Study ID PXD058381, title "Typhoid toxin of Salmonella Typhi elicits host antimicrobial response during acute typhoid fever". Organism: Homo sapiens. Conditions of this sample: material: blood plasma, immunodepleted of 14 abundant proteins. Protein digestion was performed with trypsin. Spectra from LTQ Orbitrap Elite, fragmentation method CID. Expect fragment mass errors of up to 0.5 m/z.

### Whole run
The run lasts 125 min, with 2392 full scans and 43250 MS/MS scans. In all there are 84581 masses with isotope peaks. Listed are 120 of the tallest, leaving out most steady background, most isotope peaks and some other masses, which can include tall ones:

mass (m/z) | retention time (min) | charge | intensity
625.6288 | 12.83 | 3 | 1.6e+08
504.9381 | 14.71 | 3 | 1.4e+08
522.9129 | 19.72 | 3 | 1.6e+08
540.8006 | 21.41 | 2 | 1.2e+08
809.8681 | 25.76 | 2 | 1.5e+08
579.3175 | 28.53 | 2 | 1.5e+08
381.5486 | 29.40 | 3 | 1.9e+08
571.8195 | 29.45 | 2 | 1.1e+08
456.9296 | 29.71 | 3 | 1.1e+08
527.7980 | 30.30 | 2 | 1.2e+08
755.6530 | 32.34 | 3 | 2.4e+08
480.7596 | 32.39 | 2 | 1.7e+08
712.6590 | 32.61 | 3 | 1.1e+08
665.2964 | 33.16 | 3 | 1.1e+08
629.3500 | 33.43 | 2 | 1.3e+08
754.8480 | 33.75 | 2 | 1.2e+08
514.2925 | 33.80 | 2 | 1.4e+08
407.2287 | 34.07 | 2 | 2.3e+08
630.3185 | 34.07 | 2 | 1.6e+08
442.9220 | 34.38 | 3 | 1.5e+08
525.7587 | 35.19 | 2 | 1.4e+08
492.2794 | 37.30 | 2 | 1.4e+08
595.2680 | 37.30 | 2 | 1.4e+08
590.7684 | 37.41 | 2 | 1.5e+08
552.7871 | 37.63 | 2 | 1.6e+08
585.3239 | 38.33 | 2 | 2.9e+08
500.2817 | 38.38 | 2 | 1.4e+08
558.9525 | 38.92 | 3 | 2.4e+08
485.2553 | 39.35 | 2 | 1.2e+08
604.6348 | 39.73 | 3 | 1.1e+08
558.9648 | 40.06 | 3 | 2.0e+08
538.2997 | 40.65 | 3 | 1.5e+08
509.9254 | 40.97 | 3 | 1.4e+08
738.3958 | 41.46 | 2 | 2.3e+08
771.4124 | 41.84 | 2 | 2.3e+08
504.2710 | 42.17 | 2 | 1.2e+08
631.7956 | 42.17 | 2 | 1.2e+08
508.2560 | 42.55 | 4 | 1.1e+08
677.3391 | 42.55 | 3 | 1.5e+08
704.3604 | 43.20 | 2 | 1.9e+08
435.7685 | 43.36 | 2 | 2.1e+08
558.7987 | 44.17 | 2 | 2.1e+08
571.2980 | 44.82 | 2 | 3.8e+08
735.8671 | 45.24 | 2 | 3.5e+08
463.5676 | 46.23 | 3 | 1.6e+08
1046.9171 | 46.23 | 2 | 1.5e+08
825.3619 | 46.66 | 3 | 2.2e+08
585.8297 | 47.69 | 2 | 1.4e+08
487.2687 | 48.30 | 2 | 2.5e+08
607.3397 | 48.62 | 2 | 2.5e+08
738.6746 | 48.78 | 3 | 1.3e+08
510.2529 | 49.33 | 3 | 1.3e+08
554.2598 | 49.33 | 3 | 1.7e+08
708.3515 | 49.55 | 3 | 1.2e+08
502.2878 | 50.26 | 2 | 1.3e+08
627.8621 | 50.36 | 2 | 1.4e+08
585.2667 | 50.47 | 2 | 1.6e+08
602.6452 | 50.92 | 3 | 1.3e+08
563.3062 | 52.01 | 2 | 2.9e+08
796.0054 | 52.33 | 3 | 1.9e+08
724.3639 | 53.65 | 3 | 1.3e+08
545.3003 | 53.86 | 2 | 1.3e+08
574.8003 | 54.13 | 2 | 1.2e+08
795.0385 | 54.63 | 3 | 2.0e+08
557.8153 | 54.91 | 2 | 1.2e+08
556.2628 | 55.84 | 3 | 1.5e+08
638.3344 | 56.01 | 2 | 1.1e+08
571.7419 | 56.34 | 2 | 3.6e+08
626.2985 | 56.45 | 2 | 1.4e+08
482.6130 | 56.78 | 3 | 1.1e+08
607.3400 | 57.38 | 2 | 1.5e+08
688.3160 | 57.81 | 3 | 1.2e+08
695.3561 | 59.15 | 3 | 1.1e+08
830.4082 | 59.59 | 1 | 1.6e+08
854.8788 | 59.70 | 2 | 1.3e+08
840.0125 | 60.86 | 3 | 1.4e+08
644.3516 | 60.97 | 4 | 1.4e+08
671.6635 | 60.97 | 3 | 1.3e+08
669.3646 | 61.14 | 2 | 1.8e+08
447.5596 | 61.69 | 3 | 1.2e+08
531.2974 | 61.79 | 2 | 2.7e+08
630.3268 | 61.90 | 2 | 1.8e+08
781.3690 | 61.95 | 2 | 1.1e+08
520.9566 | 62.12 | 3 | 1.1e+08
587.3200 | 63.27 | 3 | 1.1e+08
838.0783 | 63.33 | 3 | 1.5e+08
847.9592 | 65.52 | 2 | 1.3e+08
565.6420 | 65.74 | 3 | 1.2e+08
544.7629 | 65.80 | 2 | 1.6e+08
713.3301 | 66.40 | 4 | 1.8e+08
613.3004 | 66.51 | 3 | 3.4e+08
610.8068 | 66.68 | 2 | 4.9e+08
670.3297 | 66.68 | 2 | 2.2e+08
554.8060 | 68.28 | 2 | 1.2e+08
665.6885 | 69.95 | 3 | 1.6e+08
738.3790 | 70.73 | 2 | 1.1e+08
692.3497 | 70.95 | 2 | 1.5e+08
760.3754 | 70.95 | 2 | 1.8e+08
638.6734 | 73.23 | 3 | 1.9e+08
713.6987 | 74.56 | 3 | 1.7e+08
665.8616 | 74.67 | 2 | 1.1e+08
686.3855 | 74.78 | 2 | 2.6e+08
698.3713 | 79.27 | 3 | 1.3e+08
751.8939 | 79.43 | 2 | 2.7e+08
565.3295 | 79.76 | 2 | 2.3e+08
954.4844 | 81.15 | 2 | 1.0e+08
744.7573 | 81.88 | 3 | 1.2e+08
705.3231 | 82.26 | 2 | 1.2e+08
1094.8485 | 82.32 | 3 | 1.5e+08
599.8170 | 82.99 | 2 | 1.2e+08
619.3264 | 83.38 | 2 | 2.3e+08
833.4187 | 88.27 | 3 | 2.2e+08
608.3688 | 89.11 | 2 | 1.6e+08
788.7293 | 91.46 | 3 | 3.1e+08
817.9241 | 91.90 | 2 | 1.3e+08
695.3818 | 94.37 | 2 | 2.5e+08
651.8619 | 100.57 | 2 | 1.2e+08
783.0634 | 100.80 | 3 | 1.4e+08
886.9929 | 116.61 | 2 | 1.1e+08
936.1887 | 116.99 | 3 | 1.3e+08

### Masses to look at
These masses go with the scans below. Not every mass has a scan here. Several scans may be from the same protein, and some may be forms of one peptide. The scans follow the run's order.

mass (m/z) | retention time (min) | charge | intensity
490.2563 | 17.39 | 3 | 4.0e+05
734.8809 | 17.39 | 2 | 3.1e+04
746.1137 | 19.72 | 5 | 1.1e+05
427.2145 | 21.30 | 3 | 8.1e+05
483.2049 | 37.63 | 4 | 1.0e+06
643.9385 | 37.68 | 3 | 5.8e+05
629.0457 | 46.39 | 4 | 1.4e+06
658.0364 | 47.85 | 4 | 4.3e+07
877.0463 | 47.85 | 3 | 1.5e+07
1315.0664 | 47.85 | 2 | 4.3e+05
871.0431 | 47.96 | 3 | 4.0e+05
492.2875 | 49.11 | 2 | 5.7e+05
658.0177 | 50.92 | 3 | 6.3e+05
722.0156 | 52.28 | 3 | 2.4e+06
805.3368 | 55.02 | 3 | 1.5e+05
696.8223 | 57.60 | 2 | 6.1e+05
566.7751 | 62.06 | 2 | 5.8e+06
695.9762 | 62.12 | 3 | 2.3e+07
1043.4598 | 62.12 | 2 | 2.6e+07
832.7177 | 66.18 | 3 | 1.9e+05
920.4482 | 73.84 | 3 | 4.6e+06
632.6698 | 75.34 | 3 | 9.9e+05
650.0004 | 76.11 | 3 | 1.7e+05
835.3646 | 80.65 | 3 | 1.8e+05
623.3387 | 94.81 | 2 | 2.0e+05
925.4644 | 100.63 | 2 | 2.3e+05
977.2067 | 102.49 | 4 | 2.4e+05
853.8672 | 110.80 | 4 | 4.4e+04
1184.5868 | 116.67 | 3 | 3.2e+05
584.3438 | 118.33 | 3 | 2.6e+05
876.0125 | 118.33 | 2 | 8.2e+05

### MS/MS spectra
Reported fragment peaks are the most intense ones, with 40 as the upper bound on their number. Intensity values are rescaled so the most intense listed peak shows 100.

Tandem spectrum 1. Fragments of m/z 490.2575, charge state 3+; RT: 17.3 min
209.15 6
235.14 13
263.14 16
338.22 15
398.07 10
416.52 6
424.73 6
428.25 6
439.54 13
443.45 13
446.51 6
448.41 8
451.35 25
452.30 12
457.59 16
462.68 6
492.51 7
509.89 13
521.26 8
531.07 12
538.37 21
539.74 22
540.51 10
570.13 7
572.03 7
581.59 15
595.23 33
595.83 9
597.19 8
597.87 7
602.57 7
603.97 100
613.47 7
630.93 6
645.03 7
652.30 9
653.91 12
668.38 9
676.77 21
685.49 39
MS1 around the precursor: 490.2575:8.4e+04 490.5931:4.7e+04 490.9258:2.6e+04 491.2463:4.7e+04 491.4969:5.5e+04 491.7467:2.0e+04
Interpreted peaks: 338.22 y2; 451.35 y3; 538.37 y4; 652.30 y5; 539.74 y10 2+; 603.97 y11 2+; 685.49 y12 2+; 263.14 b2; 509.89 b10 2+; 521.26 y4-NH3; 235.14 a2
Peptide: VYKPSAGNNSLYR
Match confidence: very strong, 99%
Competing matches: nothing close
From: Beta-2-glycoprotein 1 (APOH, P02749)

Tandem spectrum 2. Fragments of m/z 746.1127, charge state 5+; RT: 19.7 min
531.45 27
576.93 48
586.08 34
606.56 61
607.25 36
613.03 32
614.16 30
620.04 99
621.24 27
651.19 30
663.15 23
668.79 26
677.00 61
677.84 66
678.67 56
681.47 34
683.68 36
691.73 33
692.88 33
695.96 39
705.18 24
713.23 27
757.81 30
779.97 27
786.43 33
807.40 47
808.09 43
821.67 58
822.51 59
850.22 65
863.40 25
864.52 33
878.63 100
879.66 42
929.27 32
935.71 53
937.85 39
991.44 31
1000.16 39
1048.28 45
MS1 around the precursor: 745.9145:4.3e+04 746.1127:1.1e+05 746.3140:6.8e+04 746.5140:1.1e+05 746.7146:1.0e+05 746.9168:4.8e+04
Interpreted peaks: 531.45 y9 2+; 878.63 y15 2+; 677.84 b11 2+; 807.40 b13 2+; 864.52 b14 2+; 929.27 b15 2+
Peptide: NC[Carbamidomethyl]ETHKDDQLIC[Carbamidomethyl]VNEN[Deamidated]GGC[Carbamidomethyl]EQYC[Carbamidomethyl]SDHTGTKR
Match confidence: moderate, 65%
Competing matches: NC[Carbamidomethyl]ETHKDDQLIC[Carbamidomethyl]VNENGGC[Carbamidomethyl]EQ[Deamidated]YC[Carbamidomethyl]SDHTGTKR (very weak, 15%)
From: Coagulation factor VII (F7, P08709), if the peptide is right

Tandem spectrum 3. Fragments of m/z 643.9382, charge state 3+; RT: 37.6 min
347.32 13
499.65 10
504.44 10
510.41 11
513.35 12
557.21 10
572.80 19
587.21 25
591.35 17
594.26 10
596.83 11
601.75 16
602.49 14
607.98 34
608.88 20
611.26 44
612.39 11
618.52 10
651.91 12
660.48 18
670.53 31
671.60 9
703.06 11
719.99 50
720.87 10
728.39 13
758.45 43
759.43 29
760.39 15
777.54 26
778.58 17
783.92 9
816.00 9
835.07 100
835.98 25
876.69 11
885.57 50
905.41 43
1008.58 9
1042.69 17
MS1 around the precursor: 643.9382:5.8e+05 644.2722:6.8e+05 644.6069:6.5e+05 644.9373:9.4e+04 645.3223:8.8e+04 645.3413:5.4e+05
Interpreted peaks: 347.32 y3; 510.41 y4; 611.26 y5; 758.45 y6; 905.41 y7; 1042.69 y8; 601.75 y9 2+; 670.53 y10 2+; 719.99 y11 2+; 777.54 y12 2+; 835.07 y13 2+; 557.21 y13 3+; 885.57 y14 2+; 591.35 b5; 728.39 b6; 660.48 b10 2+; 504.44 b8-H2O 2+; 612.39 y5 13C
Peptide: C[Carbamidomethyl]TDDVHC[Carbamidomethyl]HFFTYATR
Match confidence: very strong, 99%
Competing matches: nothing close
From: Coagulation factor XI (F11, P03951)

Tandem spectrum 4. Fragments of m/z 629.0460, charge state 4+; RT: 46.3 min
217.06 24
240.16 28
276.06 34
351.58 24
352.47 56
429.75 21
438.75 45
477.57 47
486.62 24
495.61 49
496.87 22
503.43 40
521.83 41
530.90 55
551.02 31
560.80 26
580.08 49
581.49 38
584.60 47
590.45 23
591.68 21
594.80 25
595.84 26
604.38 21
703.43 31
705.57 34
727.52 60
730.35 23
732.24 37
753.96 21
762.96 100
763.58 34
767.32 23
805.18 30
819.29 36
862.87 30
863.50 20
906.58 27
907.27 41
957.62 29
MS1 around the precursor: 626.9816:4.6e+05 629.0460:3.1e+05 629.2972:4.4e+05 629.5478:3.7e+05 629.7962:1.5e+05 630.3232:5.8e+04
Interpreted peaks: 276.06 y2; 503.43 y4; 705.57 y6; 496.87 y9 2+; 560.80 y10 2+; 727.52 y12 2+; 762.96 y13 2+; 819.29 y14 2+; 862.87 y15 2+; 906.58 y16 2+; 438.75 b7 2+; 495.61 b8 2+; 530.90 b9 2+; 604.38 b10 2+; 580.08 b14 3+; 753.96 y13-H2O 2+
Peptide: C[Carbamidomethyl]FKEHSSLAFWKTDASDVKPC[Carbamidomethyl]
Match confidence: very strong, 99%
Competing matches: nothing close
From: Beta-2-glycoprotein 1 (APOH, P02749)

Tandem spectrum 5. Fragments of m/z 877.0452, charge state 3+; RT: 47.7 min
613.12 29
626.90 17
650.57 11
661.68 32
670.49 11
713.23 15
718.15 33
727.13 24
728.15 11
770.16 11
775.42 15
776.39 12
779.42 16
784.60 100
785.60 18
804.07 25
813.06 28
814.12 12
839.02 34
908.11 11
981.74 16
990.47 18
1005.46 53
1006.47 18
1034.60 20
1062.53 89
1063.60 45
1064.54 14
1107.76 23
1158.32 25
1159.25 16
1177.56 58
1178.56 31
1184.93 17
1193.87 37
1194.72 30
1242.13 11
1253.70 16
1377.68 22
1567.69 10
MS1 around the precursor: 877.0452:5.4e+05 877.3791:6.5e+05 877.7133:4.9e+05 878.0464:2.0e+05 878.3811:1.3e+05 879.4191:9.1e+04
Interpreted peaks: 650.57 y5; 779.42 y6; 1005.46 y8; 1062.53 y9; 1177.56 y10; 1377.68 y12; 1107.76 y19 2+; 1158.32 y20 2+; 1193.87 y21 2+; 839.02 y22 3+; 626.90 b11 2+; 670.49 b12 2+; 727.13 b13 2+; 1567.69 b14; 784.60 b14 2+; 813.06 b15 2+; 990.47 b18 2+; 1242.13 b22 2+; 775.42 b14-H2O 2+; 804.07 b15-H2O 2+; 1006.47 y8 13C; 1063.60 y9 13C; 1178.56 y10 13C
Peptide: DKATFGC[Carbamidomethyl]HDGYSLDGPEEIEC[Carbamidomethyl]TK
Match confidence: very strong, 99%
Competing matches: nothing close
From: Beta-2-glycoprotein 1 (APOH, P02749)

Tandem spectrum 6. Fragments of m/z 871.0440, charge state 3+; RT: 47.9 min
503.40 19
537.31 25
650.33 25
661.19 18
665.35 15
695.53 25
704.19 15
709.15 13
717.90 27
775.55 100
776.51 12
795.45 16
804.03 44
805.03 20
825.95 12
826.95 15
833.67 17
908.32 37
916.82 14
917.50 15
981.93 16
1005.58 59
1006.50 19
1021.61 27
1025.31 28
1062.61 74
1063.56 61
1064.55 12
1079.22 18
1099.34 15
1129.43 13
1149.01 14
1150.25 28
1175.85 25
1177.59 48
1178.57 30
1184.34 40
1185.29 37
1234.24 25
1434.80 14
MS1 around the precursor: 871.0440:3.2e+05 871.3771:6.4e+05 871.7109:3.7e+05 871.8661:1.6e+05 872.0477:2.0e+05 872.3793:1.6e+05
Against scan 5, this peptide measures about 18.00 Da lighter. Shared peaks include that scan's y5, y8, y9 and y10. Shifted by that mass, divided by the ion's charge: scan 5's b12 2+ to 661.19, b13 2+ to 717.90, b14 2+ to 775.55, b15 2+ to 804.03, y20 2+ to 1149.01.
Interpreted peaks: 537.31 y4; 650.33 y5; 908.32 y7; 1005.58 y8; 503.40 y8 2+; 1062.61 y9; 1177.59 y10; 1025.31 y18 2+; 1149.01 y20 2+; 1184.34 y21 2+; 917.50 b8; 661.19 b12 2+; 1434.80 b13; 717.90 b13 2+; 775.55 b14 2+; 804.03 b15 2+; 709.15 b13-H2O 2+; 916.82 y16 2+ or b17 2+; 1006.50 y8 13C; 1063.56 y9 13C; 1178.57 y10 13C
Peptide: DKATFGC[Carbamidomethyl]HD[Dehydrated]GYSLDGPEEIEC[Carbamidomethyl]TK
Match confidence: weak, 55%
Competing matches: DKATFGC[Carbamidomethyl]HDGYS[Dehydrated]LDGPEEIEC[Carbamidomethyl]TK (very weak, 20%); DKAT[Dehydrated]FGC[Carbamidomethyl]HDGYSLDGPEEIEC[Carbamidomethyl]TK (very weak, 15%)
From: Beta-2-glycoprotein 1 (APOH, P02749)

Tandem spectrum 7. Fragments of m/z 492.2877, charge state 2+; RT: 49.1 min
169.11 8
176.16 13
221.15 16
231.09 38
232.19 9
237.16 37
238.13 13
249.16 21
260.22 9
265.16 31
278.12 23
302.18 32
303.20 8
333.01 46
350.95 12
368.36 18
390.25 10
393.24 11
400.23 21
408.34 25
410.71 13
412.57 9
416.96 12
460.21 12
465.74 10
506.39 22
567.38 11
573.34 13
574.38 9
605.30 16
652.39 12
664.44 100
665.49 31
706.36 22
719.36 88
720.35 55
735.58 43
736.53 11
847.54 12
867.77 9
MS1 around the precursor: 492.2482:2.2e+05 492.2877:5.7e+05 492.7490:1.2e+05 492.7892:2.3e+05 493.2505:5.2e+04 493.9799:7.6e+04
Interpreted peaks: 260.22 y2; 567.38 y5; 664.44 y6; 333.01 y6 2+; 735.58 y7; 368.36 y7 2+; 249.16 b2; 231.09 b2-H2O; 302.18 b3-H2O; 706.36 b7-H2O; 221.15 a2; 665.49 y6 13C; 736.53 y7 13C
Peptide: FTAPGLHLK
Match confidence: very strong, 98%
Competing matches: nothing close
From: Angiotensinogen (AGT, P01019)

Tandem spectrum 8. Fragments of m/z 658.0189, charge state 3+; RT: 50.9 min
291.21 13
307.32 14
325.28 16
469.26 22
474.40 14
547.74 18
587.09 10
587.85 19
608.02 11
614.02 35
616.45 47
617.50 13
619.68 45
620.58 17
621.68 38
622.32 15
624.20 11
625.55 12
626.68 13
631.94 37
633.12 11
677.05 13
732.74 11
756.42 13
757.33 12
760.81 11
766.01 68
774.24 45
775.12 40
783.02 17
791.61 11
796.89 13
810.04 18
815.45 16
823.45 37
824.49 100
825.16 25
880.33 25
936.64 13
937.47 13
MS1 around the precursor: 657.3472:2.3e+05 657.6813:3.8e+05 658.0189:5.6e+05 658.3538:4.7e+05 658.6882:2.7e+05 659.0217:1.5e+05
Interpreted peaks: no assignments
Peptide: unidentified

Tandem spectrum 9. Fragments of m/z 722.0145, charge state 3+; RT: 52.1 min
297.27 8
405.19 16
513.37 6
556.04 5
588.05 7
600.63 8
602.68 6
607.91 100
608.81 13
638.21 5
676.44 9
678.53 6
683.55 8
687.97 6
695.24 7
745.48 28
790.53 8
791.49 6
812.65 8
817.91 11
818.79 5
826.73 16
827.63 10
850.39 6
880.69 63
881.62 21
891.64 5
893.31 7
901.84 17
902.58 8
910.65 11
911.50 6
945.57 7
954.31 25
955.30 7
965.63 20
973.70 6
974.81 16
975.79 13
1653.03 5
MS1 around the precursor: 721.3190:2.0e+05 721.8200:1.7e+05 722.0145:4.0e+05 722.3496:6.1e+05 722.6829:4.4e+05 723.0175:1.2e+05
Interpreted peaks: 513.37 y5; 676.44 y6; 790.53 y7; 880.69 y16 2+; 954.31 y17 2+; 405.19 b3; 745.48 b6; 638.21 b11 2+; 687.97 b12 2+; 826.73 b14 2+; 910.65 b16 2+; 974.81 b17 2+; 556.04 b10-H2O 2+; 965.63 b17-H2O 2+; 901.84 b16-H2O 2+ or b16-NH3 2+
Peptide: C[Carbamidomethyl]PFPSRPDNGFVNYPAKPT
Match confidence: very strong, 99%
Competing matches: nothing close
From: Beta-2-glycoprotein 1 (APOH, P02749)

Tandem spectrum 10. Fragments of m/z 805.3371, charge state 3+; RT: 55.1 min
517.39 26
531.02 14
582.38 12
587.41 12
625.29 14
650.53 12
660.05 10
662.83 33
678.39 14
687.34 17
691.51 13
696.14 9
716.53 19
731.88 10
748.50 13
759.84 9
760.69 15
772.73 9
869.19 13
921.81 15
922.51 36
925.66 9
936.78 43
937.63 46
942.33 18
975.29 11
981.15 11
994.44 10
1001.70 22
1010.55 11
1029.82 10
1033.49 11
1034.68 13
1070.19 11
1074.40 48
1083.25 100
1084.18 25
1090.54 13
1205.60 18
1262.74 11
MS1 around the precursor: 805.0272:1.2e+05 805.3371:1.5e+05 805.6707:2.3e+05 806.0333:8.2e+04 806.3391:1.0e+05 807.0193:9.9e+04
Interpreted peaks: 678.39 y5; 936.78 y7; 1033.49 y8; 517.39 y8 2+; 1090.54 y9; 1205.60 y10; 660.05 y11 2+; 662.83 b12 2+; 691.51 b13 2+; 869.19 b16 2+; 925.66 b17 2+; 1070.19 b19 2+; 981.15 b18-H2O 2+
Peptide: ATFGC[Carbamidomethyl]HDGYSLDGPEEIEC[Carbamidomethyl]T[Formyl]K
Match confidence: very weak, 35%
Competing matches: nothing close
From: Beta-2-glycoprotein 1 (APOH, P02749), if the peptide is right

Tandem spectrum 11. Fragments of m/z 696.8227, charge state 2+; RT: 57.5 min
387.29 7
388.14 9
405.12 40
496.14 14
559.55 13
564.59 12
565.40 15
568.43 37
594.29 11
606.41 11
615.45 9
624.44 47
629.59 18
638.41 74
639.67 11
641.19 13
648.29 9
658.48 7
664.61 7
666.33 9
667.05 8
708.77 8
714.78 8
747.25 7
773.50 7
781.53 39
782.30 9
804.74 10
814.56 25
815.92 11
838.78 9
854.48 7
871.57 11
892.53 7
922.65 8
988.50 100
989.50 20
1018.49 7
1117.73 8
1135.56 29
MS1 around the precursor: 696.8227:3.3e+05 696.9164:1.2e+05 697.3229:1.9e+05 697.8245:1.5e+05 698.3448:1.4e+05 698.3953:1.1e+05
Relative to scan 9, the neutral mass is about 771.39 Da lighter. Recurring here: that scan's b3 and b11 2+. Shifted by that mass, divided by the ion's charge: scan 9's y17 2+ to 568.43 (y10 2+ here).
Interpreted peaks: 648.29 y6; 988.50 y9; 1135.56 y10; 568.43 y10 2+; 405.12 b3; 638.41 b11 2+; 387.29 b3-H2O; 388.14 b3-NH3; 989.50 y9 13C
Peptide: C[Carbamidomethyl]PFPSRPDNGFV
Match confidence: very strong, 99%
Competing matches: nothing close
From: Beta-2-glycoprotein 1 (APOH, P02749)

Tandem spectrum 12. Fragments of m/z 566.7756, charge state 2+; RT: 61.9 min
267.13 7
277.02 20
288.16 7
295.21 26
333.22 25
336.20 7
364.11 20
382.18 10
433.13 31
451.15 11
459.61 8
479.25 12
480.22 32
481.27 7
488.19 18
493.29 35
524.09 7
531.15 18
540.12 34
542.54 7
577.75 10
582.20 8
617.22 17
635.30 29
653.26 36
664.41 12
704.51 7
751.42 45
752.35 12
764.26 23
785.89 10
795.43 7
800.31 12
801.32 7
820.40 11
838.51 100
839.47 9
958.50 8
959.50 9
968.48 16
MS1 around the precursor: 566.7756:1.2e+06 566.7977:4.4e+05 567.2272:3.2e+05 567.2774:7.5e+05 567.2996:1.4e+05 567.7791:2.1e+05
Interpreted peaks: 333.22 y2; 480.22 y3; 664.41 y5; 751.42 y6; 838.51 y7; 488.19 y8 2+; 295.21 b2; 382.18 b3; 582.20 b5; 653.26 b6; 800.31 b7; 820.40 y7-H2O; 479.25 y8-H2O 2+; 277.02 b2-H2O; 364.11 b3-H2O; 451.15 b4-H2O; 635.30 b6-H2O; 968.48 b8-H2O; 267.13 a2; 958.50 y8-NH3 or a8; 481.27 y3 13C; 752.35 y6 13C; 801.32 b7 13C; 839.47 y7 13C
Peptide: [Formyl]-EHSSLAFWK
Match confidence: strong, 90%
Competing matches: nothing close
From: Beta-2-glycoprotein 1 (APOH, P02749)

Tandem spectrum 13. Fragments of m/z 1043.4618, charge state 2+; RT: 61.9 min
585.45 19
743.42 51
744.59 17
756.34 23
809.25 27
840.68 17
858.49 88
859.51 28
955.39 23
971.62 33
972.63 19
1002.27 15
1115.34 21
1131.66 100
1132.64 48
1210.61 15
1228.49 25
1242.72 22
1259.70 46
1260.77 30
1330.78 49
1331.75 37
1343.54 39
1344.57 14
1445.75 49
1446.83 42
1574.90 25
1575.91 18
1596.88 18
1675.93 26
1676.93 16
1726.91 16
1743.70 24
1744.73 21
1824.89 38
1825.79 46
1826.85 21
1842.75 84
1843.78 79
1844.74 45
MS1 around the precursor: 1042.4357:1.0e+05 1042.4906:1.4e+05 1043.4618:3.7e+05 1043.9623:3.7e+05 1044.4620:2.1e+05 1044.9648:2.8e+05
Interpreted peaks: 585.45 y5; 743.42 y7; 858.49 y8; 971.62 y9; 1131.66 y10; 1259.70 y11; 1330.78 y12; 1445.75 y13; 1574.90 y14; 1675.93 y15; 756.34 b6; 955.39 b8; 1115.34 b9; 1228.49 b10; 1343.54 b11; 1743.70 b15; 1842.75 b16; 1242.72 y11-NH3; 809.25 b7-H2O; 1210.61 b10-H2O; 1824.89 b16-H2O; 1825.79 b16-NH3; 744.59 y7 13C; 859.51 y8 13C; 972.63 y9 13C; 1132.64 y10 13C; 1260.77 y11 13C; 1331.75 y12 13C; 1344.57 b11 13C; 1446.83 y13 13C; 1575.91 y14 13C; 1676.93 y15 13C; 1744.73 b15 13C; 1826.85 b16-NH3 13C; 1843.78 b16 13C
Peptide: C[Carbamidomethyl]SYTEDAQC[Carbamidomethyl]IDGTIEVPK
Match confidence: very strong, 99%
Competing matches: nothing close
From: Beta-2-glycoprotein 1 (APOH, P02749)

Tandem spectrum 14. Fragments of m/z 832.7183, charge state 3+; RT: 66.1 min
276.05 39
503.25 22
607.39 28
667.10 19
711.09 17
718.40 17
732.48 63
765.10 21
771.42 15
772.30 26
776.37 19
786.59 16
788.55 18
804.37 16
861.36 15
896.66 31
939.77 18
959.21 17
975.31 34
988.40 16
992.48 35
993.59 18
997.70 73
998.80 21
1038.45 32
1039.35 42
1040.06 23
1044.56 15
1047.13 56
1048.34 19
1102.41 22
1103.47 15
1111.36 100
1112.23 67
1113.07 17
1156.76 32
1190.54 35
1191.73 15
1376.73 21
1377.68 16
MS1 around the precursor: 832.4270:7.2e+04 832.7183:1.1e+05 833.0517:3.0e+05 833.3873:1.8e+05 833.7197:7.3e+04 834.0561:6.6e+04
Interpreted peaks: 276.05 y2; 503.25 y4; 776.37 y7; 992.48 y9; 975.31 y17 2+; 1039.35 y18 2+; 772.30 b6; 1190.54 b10; 1376.73 b11; 861.36 b14 2+; 896.66 b15 2+; 939.77 b16 2+; 997.70 b17 2+; 1047.13 b18 2+; 1111.36 b19 2+; 718.40 y12-H2O 2+; 988.40 b17-H2O 2+; 1038.45 b18-H2O 2+ or b18-NH3 2+; 993.59 y9 13C; 1191.73 b10 13C; 1377.68 b11 13C
Peptide: C[Pyro-carbamidomethyl]FKEHSSLAFWKTDASDVKPC[Carbamidomethyl]
Match confidence: moderate, 70%
Competing matches: nothing close
From: Beta-2-glycoprotein 1 (APOH, P02749), if the peptide is right

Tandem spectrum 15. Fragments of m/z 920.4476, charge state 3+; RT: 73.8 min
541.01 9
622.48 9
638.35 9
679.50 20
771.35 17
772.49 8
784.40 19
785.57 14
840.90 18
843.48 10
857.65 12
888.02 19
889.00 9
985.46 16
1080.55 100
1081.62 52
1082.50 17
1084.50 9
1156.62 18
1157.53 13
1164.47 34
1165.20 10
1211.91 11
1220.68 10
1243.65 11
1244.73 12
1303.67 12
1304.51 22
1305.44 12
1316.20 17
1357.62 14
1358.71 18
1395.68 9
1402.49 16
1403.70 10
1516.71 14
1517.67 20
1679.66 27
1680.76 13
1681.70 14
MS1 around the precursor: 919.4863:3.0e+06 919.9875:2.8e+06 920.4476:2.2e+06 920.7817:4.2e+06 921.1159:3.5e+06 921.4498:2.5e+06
Interpreted peaks: 784.40 y6; 1080.55 y9; 541.01 y9 2+; 1243.65 y10; 622.48 y10 2+; 1357.62 y11; 679.50 y11 2+; 888.02 y15 2+; 1164.47 y20 2+; 985.46 b8; 1156.62 b10; 1303.67 b11; 1402.49 b12; 1516.71 b13; 1679.66 b14; 1081.62 y9 13C; 1157.53 b10 13C; 1680.76 b14 13C
Peptide: [Formyl]-C[Carbamidomethyl]PFPSRPDNGFVNYPAKPTLYYK
Match confidence: very weak, 35%
Competing matches: nothing close
From: Beta-2-glycoprotein 1 (APOH, P02749), if the peptide is right

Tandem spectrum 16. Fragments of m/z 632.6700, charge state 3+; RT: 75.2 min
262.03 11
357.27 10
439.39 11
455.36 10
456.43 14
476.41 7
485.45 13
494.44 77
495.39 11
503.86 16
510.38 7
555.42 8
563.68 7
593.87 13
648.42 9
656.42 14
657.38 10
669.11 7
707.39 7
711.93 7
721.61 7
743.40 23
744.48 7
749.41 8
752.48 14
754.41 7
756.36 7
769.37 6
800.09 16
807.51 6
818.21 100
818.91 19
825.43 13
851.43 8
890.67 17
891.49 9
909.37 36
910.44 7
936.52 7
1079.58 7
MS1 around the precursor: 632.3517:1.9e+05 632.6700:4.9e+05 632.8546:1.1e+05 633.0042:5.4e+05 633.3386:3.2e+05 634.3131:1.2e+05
Interpreted peaks: 357.27 y3; 456.43 y4; 555.42 y5; 656.42 y6; 743.40 y7; 890.67 y8; 494.44 y9 2+; 769.37 y14 2+; 818.21 y15 2+; 262.03 b2; 909.37 b8; 455.36 b8 2+; 503.86 b9 2+; 818.91 b15 2+; 439.39 y4-NH3; 485.45 y9-H2O 2+; 711.93 b13-H2O 2+; 744.48 y7 13C; 891.49 y8 13C; 910.44 b8 13C
Peptide: TC[Carbamidomethyl]PKPDD[Dehydrated]LPFSTVVPLK
Match confidence: weak, 45%
Competing matches: TC[Carbamidomethyl]PKPD[Dehydrated]DLPFSTVVPLK (weak, 45%)
From: Beta-2-glycoprotein 1 (APOH, P02749)

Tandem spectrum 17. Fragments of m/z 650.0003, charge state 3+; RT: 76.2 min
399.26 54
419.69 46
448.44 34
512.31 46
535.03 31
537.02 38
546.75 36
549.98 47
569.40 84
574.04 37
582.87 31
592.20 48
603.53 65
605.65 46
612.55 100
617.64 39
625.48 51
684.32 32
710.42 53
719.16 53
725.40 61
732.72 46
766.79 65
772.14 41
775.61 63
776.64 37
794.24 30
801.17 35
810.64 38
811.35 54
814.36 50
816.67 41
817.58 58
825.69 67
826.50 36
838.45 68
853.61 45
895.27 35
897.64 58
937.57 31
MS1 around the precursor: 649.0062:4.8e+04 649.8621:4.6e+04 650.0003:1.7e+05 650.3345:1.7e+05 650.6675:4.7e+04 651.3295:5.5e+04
Interpreted peaks: 399.26 y4; 512.31 y5; 625.48 y6; 811.35 y7; 612.55 y11 2+; 725.40 b7; 838.45 b8; 448.44 b9 2+; 569.40 b11 2+; 719.16 b13 2+; 775.61 b14 2+
Peptide: HLC[Carbamidomethyl]GGSIIGNQWILTAAH
Match confidence: very strong, 99%
Competing matches: nothing close
From: Coagulation factor XI (F11, P03951)

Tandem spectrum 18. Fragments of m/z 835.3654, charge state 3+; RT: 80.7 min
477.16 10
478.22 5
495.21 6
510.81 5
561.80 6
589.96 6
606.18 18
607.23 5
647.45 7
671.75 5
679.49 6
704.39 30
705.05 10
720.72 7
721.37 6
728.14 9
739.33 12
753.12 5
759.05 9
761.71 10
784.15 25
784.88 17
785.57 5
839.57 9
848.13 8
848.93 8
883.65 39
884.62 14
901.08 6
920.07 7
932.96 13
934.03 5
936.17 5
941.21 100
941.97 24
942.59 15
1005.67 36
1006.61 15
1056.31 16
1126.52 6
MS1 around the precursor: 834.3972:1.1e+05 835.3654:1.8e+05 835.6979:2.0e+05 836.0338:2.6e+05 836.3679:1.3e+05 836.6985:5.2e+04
Interpreted peaks: 679.49 y5; 510.81 y8 2+; 589.96 y10 2+; 647.45 y11 2+; 784.15 y13 2+; 848.13 y14 2+; 883.65 y15 2+; 941.21 y16 2+; 1005.67 y17 2+; 1056.31 y18 2+; 759.05 y19 3+; 495.21 b4; 739.33 b6; 477.16 b4-H2O; 606.18 b10 2+ or b5-H2O
Peptide: C[Pyro-carbamidomethyl]SYTEDAQC[Carbamidomethyl]IDGTIEVPKC[Carbamidomethyl]FK
Match confidence: moderate, 70%
Competing matches: nothing close
From: Beta-2-glycoprotein 1 (APOH, P02749), if the peptide is right

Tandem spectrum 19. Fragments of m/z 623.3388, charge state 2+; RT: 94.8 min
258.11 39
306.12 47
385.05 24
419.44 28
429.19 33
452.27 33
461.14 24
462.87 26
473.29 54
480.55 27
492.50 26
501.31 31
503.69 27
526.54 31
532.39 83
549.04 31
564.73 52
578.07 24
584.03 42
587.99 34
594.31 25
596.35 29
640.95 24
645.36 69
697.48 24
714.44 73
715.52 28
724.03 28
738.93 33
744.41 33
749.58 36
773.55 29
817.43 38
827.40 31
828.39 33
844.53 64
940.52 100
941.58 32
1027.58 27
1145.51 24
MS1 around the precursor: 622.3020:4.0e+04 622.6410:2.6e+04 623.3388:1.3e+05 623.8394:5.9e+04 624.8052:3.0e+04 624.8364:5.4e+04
Interpreted peaks: 306.12 y3; 419.44 y4; 532.39 y5; 645.36 y6; 773.55 y7; 844.53 y8; 473.29 b5; 714.44 b7; 827.40 b8; 940.52 b9; 1027.58 b10; 385.05 b4-NH3; 697.48 b7-NH3; 715.52 b7 13C; 941.58 b9 13C
Peptide: ADSQAQLLLSTV
Match confidence: very strong, 99%
Competing matches: nothing close
From: Angiotensinogen (AGT, P01019)

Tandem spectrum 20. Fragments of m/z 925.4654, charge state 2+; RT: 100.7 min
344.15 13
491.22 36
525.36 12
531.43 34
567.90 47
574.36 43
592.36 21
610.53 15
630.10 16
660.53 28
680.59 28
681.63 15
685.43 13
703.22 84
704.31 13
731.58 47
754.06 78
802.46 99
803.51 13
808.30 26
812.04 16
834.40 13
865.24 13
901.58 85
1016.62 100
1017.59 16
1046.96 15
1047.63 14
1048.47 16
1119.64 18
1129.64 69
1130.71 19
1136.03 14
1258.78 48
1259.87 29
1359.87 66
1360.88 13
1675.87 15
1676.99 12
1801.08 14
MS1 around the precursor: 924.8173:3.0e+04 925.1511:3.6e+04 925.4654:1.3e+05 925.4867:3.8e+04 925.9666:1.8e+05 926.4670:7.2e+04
Interpreted peaks: 531.43 y4; 660.53 y5; 731.58 y6; 802.46 y7; 901.58 y8; 1016.62 y9; 1129.64 y10; 1258.78 y11; 630.10 y11 2+; 1359.87 y12; 680.59 y12 2+; 754.06 y13 2+; 344.15 b3; 491.22 b4; 592.36 b5; 834.40 b7; 1048.47 b9; 1119.64 b10; 1675.87 b15; 574.36 b5-H2O; 803.51 y7 13C; 1017.59 y9 13C; 1130.71 y10 13C; 1259.87 y11 13C; 1360.88 y12 13C; 1676.99 b15 13C
Peptide: [Formyl]-SLDFTELDVAAEKIDR
Match confidence: strong, 85%
Competing matches: nothing close
From: Angiotensinogen (AGT, P01019)

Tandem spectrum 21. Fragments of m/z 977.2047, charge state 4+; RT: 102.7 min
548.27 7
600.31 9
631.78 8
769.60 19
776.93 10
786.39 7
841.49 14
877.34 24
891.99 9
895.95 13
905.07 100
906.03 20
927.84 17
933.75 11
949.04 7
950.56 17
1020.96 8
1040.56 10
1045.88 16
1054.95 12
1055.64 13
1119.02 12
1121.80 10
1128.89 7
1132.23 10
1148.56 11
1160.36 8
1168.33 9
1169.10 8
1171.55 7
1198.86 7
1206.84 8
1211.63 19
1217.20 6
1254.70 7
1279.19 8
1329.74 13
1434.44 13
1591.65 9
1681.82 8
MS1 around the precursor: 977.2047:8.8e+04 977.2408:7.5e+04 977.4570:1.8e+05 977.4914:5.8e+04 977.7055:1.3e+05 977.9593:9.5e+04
Interpreted peaks: 600.31 y5; 786.39 y7; 1148.56 y10; 631.78 y11 2+; 905.07 y16 2+; 1054.95 y18 2+; 1279.19 y22 2+; 1329.74 y23 2+; 1128.89 y29 3+; 1206.84 y31 3+; 1681.82 b14-NH3; 1119.02 b19-H2O 2+
Peptide: QC[Carbamidomethyl]FSSC[Carbamidomethyl]HMPLTGYEVWLGTLFQ[Deamidated]NPQHGEPSLQR
Match confidence: very weak, 35%
Competing matches: QC[Carbamidomethyl]FSSC[Carbamidomethyl]HMPLTGYEVWLGTLFQN[Deamidated]PQHGEPSLQR (very weak, 20%); QC[Carbamidomethyl]FSSC[Carbamidomethyl]HMPLTGYEVWLGTLFQNPQHGEPSLQR at M+1 (very weak, 20%)
From: Hepatocyte growth factor-like protein (MST1, P26927), if the peptide is right

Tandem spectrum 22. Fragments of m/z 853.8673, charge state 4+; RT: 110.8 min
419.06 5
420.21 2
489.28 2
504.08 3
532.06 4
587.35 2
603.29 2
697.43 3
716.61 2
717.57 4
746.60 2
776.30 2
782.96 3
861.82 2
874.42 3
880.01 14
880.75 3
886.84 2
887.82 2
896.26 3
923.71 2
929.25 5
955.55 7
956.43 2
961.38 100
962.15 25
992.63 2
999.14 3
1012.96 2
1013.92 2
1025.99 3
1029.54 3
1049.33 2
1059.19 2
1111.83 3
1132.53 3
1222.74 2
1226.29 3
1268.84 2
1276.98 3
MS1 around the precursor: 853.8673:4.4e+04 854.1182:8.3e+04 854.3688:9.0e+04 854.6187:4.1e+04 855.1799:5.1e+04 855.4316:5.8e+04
Interpreted peaks: 489.28 y4; 880.01 y22 3+; 961.38 y24 3+; 419.06 b3; 532.06 b4; 776.30 b6; 420.21 b3 13C
Peptide: C[Pyro-carbamidomethyl]C[Carbamidomethyl]DLPFPEQAC[Carbamidomethyl]C[Carbamidomethyl]AEEEKLTFINDLC[Carbamidomethyl]GPR
Match confidence: weak, 40%
Competing matches: nothing close
From: Extracellular matrix protein 1 (ECM1, Q16610), if the peptide is right

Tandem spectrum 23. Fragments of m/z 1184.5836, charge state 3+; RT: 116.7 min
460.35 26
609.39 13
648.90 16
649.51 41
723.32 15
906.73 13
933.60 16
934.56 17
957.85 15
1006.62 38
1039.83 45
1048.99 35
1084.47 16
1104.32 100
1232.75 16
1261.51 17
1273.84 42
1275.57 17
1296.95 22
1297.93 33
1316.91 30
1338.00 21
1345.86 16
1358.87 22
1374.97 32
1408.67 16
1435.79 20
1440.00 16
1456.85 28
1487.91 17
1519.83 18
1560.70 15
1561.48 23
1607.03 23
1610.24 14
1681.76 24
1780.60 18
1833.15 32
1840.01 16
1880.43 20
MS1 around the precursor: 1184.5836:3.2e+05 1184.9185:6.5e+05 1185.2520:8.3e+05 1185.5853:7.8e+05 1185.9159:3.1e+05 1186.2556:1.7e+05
Interpreted peaks: 1296.95 y12; 648.90 y12 2+; 1456.85 y13; 1104.32 y20 2+; 1273.84 y23 2+; 1316.91 y24 2+; 1232.75 b10; 1345.86 b11; 1048.99 b18 2+; 1440.00 y13-NH3; 1039.83 b18-H2O 2+; 460.35 y4 or b7 2+
Peptide: [Formyl]-C[Carbamidomethyl]TEEGKWSPELPVC[Carbamidomethyl]APIIC[Carbamidomethyl]PPPSIPTFATLR
Match confidence: very weak, 35%
Competing matches: nothing close
From: Beta-2-glycoprotein 1 (APOH, P02749), if the peptide is right

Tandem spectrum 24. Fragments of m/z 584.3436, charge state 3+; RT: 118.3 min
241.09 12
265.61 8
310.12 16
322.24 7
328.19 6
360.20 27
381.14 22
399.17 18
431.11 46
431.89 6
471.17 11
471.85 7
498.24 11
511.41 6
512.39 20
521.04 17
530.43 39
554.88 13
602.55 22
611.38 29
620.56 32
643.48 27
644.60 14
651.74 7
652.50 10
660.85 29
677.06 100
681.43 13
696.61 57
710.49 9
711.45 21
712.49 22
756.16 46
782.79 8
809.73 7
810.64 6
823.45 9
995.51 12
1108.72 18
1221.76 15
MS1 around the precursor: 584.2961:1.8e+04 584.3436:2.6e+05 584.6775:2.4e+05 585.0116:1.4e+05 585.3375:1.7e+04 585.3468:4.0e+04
Interpreted peaks: 360.20 y3; 431.11 y4; 530.43 y5; 265.61 y5 2+; 643.48 y6; 322.24 y6 2+; 471.17 y9 2+; 521.04 y10 2+; 620.56 y12 2+; 677.06 y13 2+; 712.49 y14 2+; 756.16 y15 2+; 241.09 b2; 328.19 b3; 399.17 b4; 711.45 b7; 995.51 b10; 498.24 b10 2+; 1108.72 b11; 554.88 b11 2+; 1221.76 b12; 611.38 b12 2+; 660.85 b13 2+; 696.61 b14 2+; 310.12 b3-H2O; 381.14 b4-H2O; 602.55 b12-H2O 2+; 651.74 b13-H2O 2+; 512.39 b5 or y5-H2O; 644.60 y6 13C
Peptide: [Formyl]-VLSALQAVQGLLVAQGR
Match confidence: strong, 85%
Competing matches: nothing close
From: Angiotensinogen (AGT, P01019)

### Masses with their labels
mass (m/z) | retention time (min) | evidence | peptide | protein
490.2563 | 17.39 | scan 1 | VYKPSAGNNSLYR | APOH
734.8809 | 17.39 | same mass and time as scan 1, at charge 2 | VYKPSAGNNSLYR | APOH
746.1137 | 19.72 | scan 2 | NC[Carbamidomethyl]ETHKDDQLIC[Carbamidomethyl]VNEN[Deamidated]GGC[Carbamidomethyl]EQYC[Carbamidomethyl]SDHTGTKR (uncertain) | F7, if the peptide is right
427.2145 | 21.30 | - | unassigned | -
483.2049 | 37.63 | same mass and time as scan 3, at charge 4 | C[Carbamidomethyl]TDDVHC[Carbamidomethyl]HFFTYATR | F11
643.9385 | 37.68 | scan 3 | C[Carbamidomethyl]TDDVHC[Carbamidomethyl]HFFTYATR | F11
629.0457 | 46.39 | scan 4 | C[Carbamidomethyl]FKEHSSLAFWKTDASDVKPC[Carbamidomethyl] | APOH
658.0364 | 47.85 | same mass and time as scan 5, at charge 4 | DKATFGC[Carbamidomethyl]HDGYSLDGPEEIEC[Carbamidomethyl]TK | APOH
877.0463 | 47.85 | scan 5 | DKATFGC[Carbamidomethyl]HDGYSLDGPEEIEC[Carbamidomethyl]TK | APOH
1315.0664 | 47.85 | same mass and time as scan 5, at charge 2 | DKATFGC[Carbamidomethyl]HDGYSLDGPEEIEC[Carbamidomethyl]TK | APOH
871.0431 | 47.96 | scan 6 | DKATFGC[Carbamidomethyl]HD[Dehydrated]GYSLDGPEEIEC[Carbamidomethyl]TK (site uncertain) | APOH
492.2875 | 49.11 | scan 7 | FTAPGLHLK | AGT
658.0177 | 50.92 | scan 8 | unassigned | -
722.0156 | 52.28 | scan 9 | C[Carbamidomethyl]PFPSRPDNGFVNYPAKPT | APOH
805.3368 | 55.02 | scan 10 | ATFGC[Carbamidomethyl]HDGYSLDGPEEIEC[Carbamidomethyl]T[Formyl]K (only a guess) | APOH, if the peptide is right
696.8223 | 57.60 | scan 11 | C[Carbamidomethyl]PFPSRPDNGFV | APOH
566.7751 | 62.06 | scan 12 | [Formyl]-EHSSLAFWK | APOH
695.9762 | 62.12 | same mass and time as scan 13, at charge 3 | C[Carbamidomethyl]SYTEDAQC[Carbamidomethyl]IDGTIEVPK | APOH
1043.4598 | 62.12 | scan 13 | C[Carbamidomethyl]SYTEDAQC[Carbamidomethyl]IDGTIEVPK | APOH
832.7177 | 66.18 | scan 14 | C[Pyro-carbamidomethyl]FKEHSSLAFWKTDASDVKPC[Carbamidomethyl] (uncertain) | APOH, if the peptide is right
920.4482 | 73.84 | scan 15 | [Formyl]-C[Carbamidomethyl]PFPSRPDNGFVNYPAKPTLYYK (only a guess) | APOH, if the peptide is right
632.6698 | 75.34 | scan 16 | TC[Carbamidomethyl]PKPDD[Dehydrated]LPFSTVVPLK (site uncertain) | APOH
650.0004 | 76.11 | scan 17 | HLC[Carbamidomethyl]GGSIIGNQWILTAAH | F11
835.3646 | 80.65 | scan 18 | C[Pyro-carbamidomethyl]SYTEDAQC[Carbamidomethyl]IDGTIEVPKC[Carbamidomethyl]FK (uncertain) | APOH, if the peptide is right
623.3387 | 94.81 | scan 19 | ADSQAQLLLSTV | AGT
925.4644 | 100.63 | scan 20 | [Formyl]-SLDFTELDVAAEKIDR | AGT
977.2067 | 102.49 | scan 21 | QC[Carbamidomethyl]FSSC[Carbamidomethyl]HMPLTGYEVWLGTLFQ[Deamidated]NPQHGEPSLQR (only a guess) | MST1, if the peptide is right
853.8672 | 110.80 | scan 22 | C[Pyro-carbamidomethyl]C[Carbamidomethyl]DLPFPEQAC[Carbamidomethyl]C[Carbamidomethyl]AEEEKLTFINDLC[Carbamidomethyl]GPR (only a guess) | ECM1, if the peptide is right
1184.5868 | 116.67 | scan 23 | [Formyl]-C[Carbamidomethyl]TEEGKWSPELPVC[Carbamidomethyl]APIIC[Carbamidomethyl]PPPSIPTFATLR (only a guess) | APOH, if the peptide is right
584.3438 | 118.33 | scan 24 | [Formyl]-VLSALQAVQGLLVAQGR | AGT
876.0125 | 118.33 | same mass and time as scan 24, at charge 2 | [Formyl]-VLSALQAVQGLLVAQGR | AGT

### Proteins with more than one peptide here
- Scans 1, 4, 5, 6, 9, 11, 12, 13 and 16: 8 peptides of Beta-2-glycoprotein 1 (APOH, P02749). These scans cover residues 22-38, 155-167, 205-223, 228-250 and 307-345 of its 345 residues. Scans 10, 14, 15, 18 and 23 may belong here too.
- Scans 3 and 17: 2 peptides of Coagulation factor XI (F11, P03951). These scans cover residues 140-154 and 414-431 of its 625 residues.
- Scans 7, 19, 20 and 24: 4 peptides of Angiotensinogen (AGT, P01019). These scans cover residues 171-199, 203-211 and 229-244 of its 476 residues.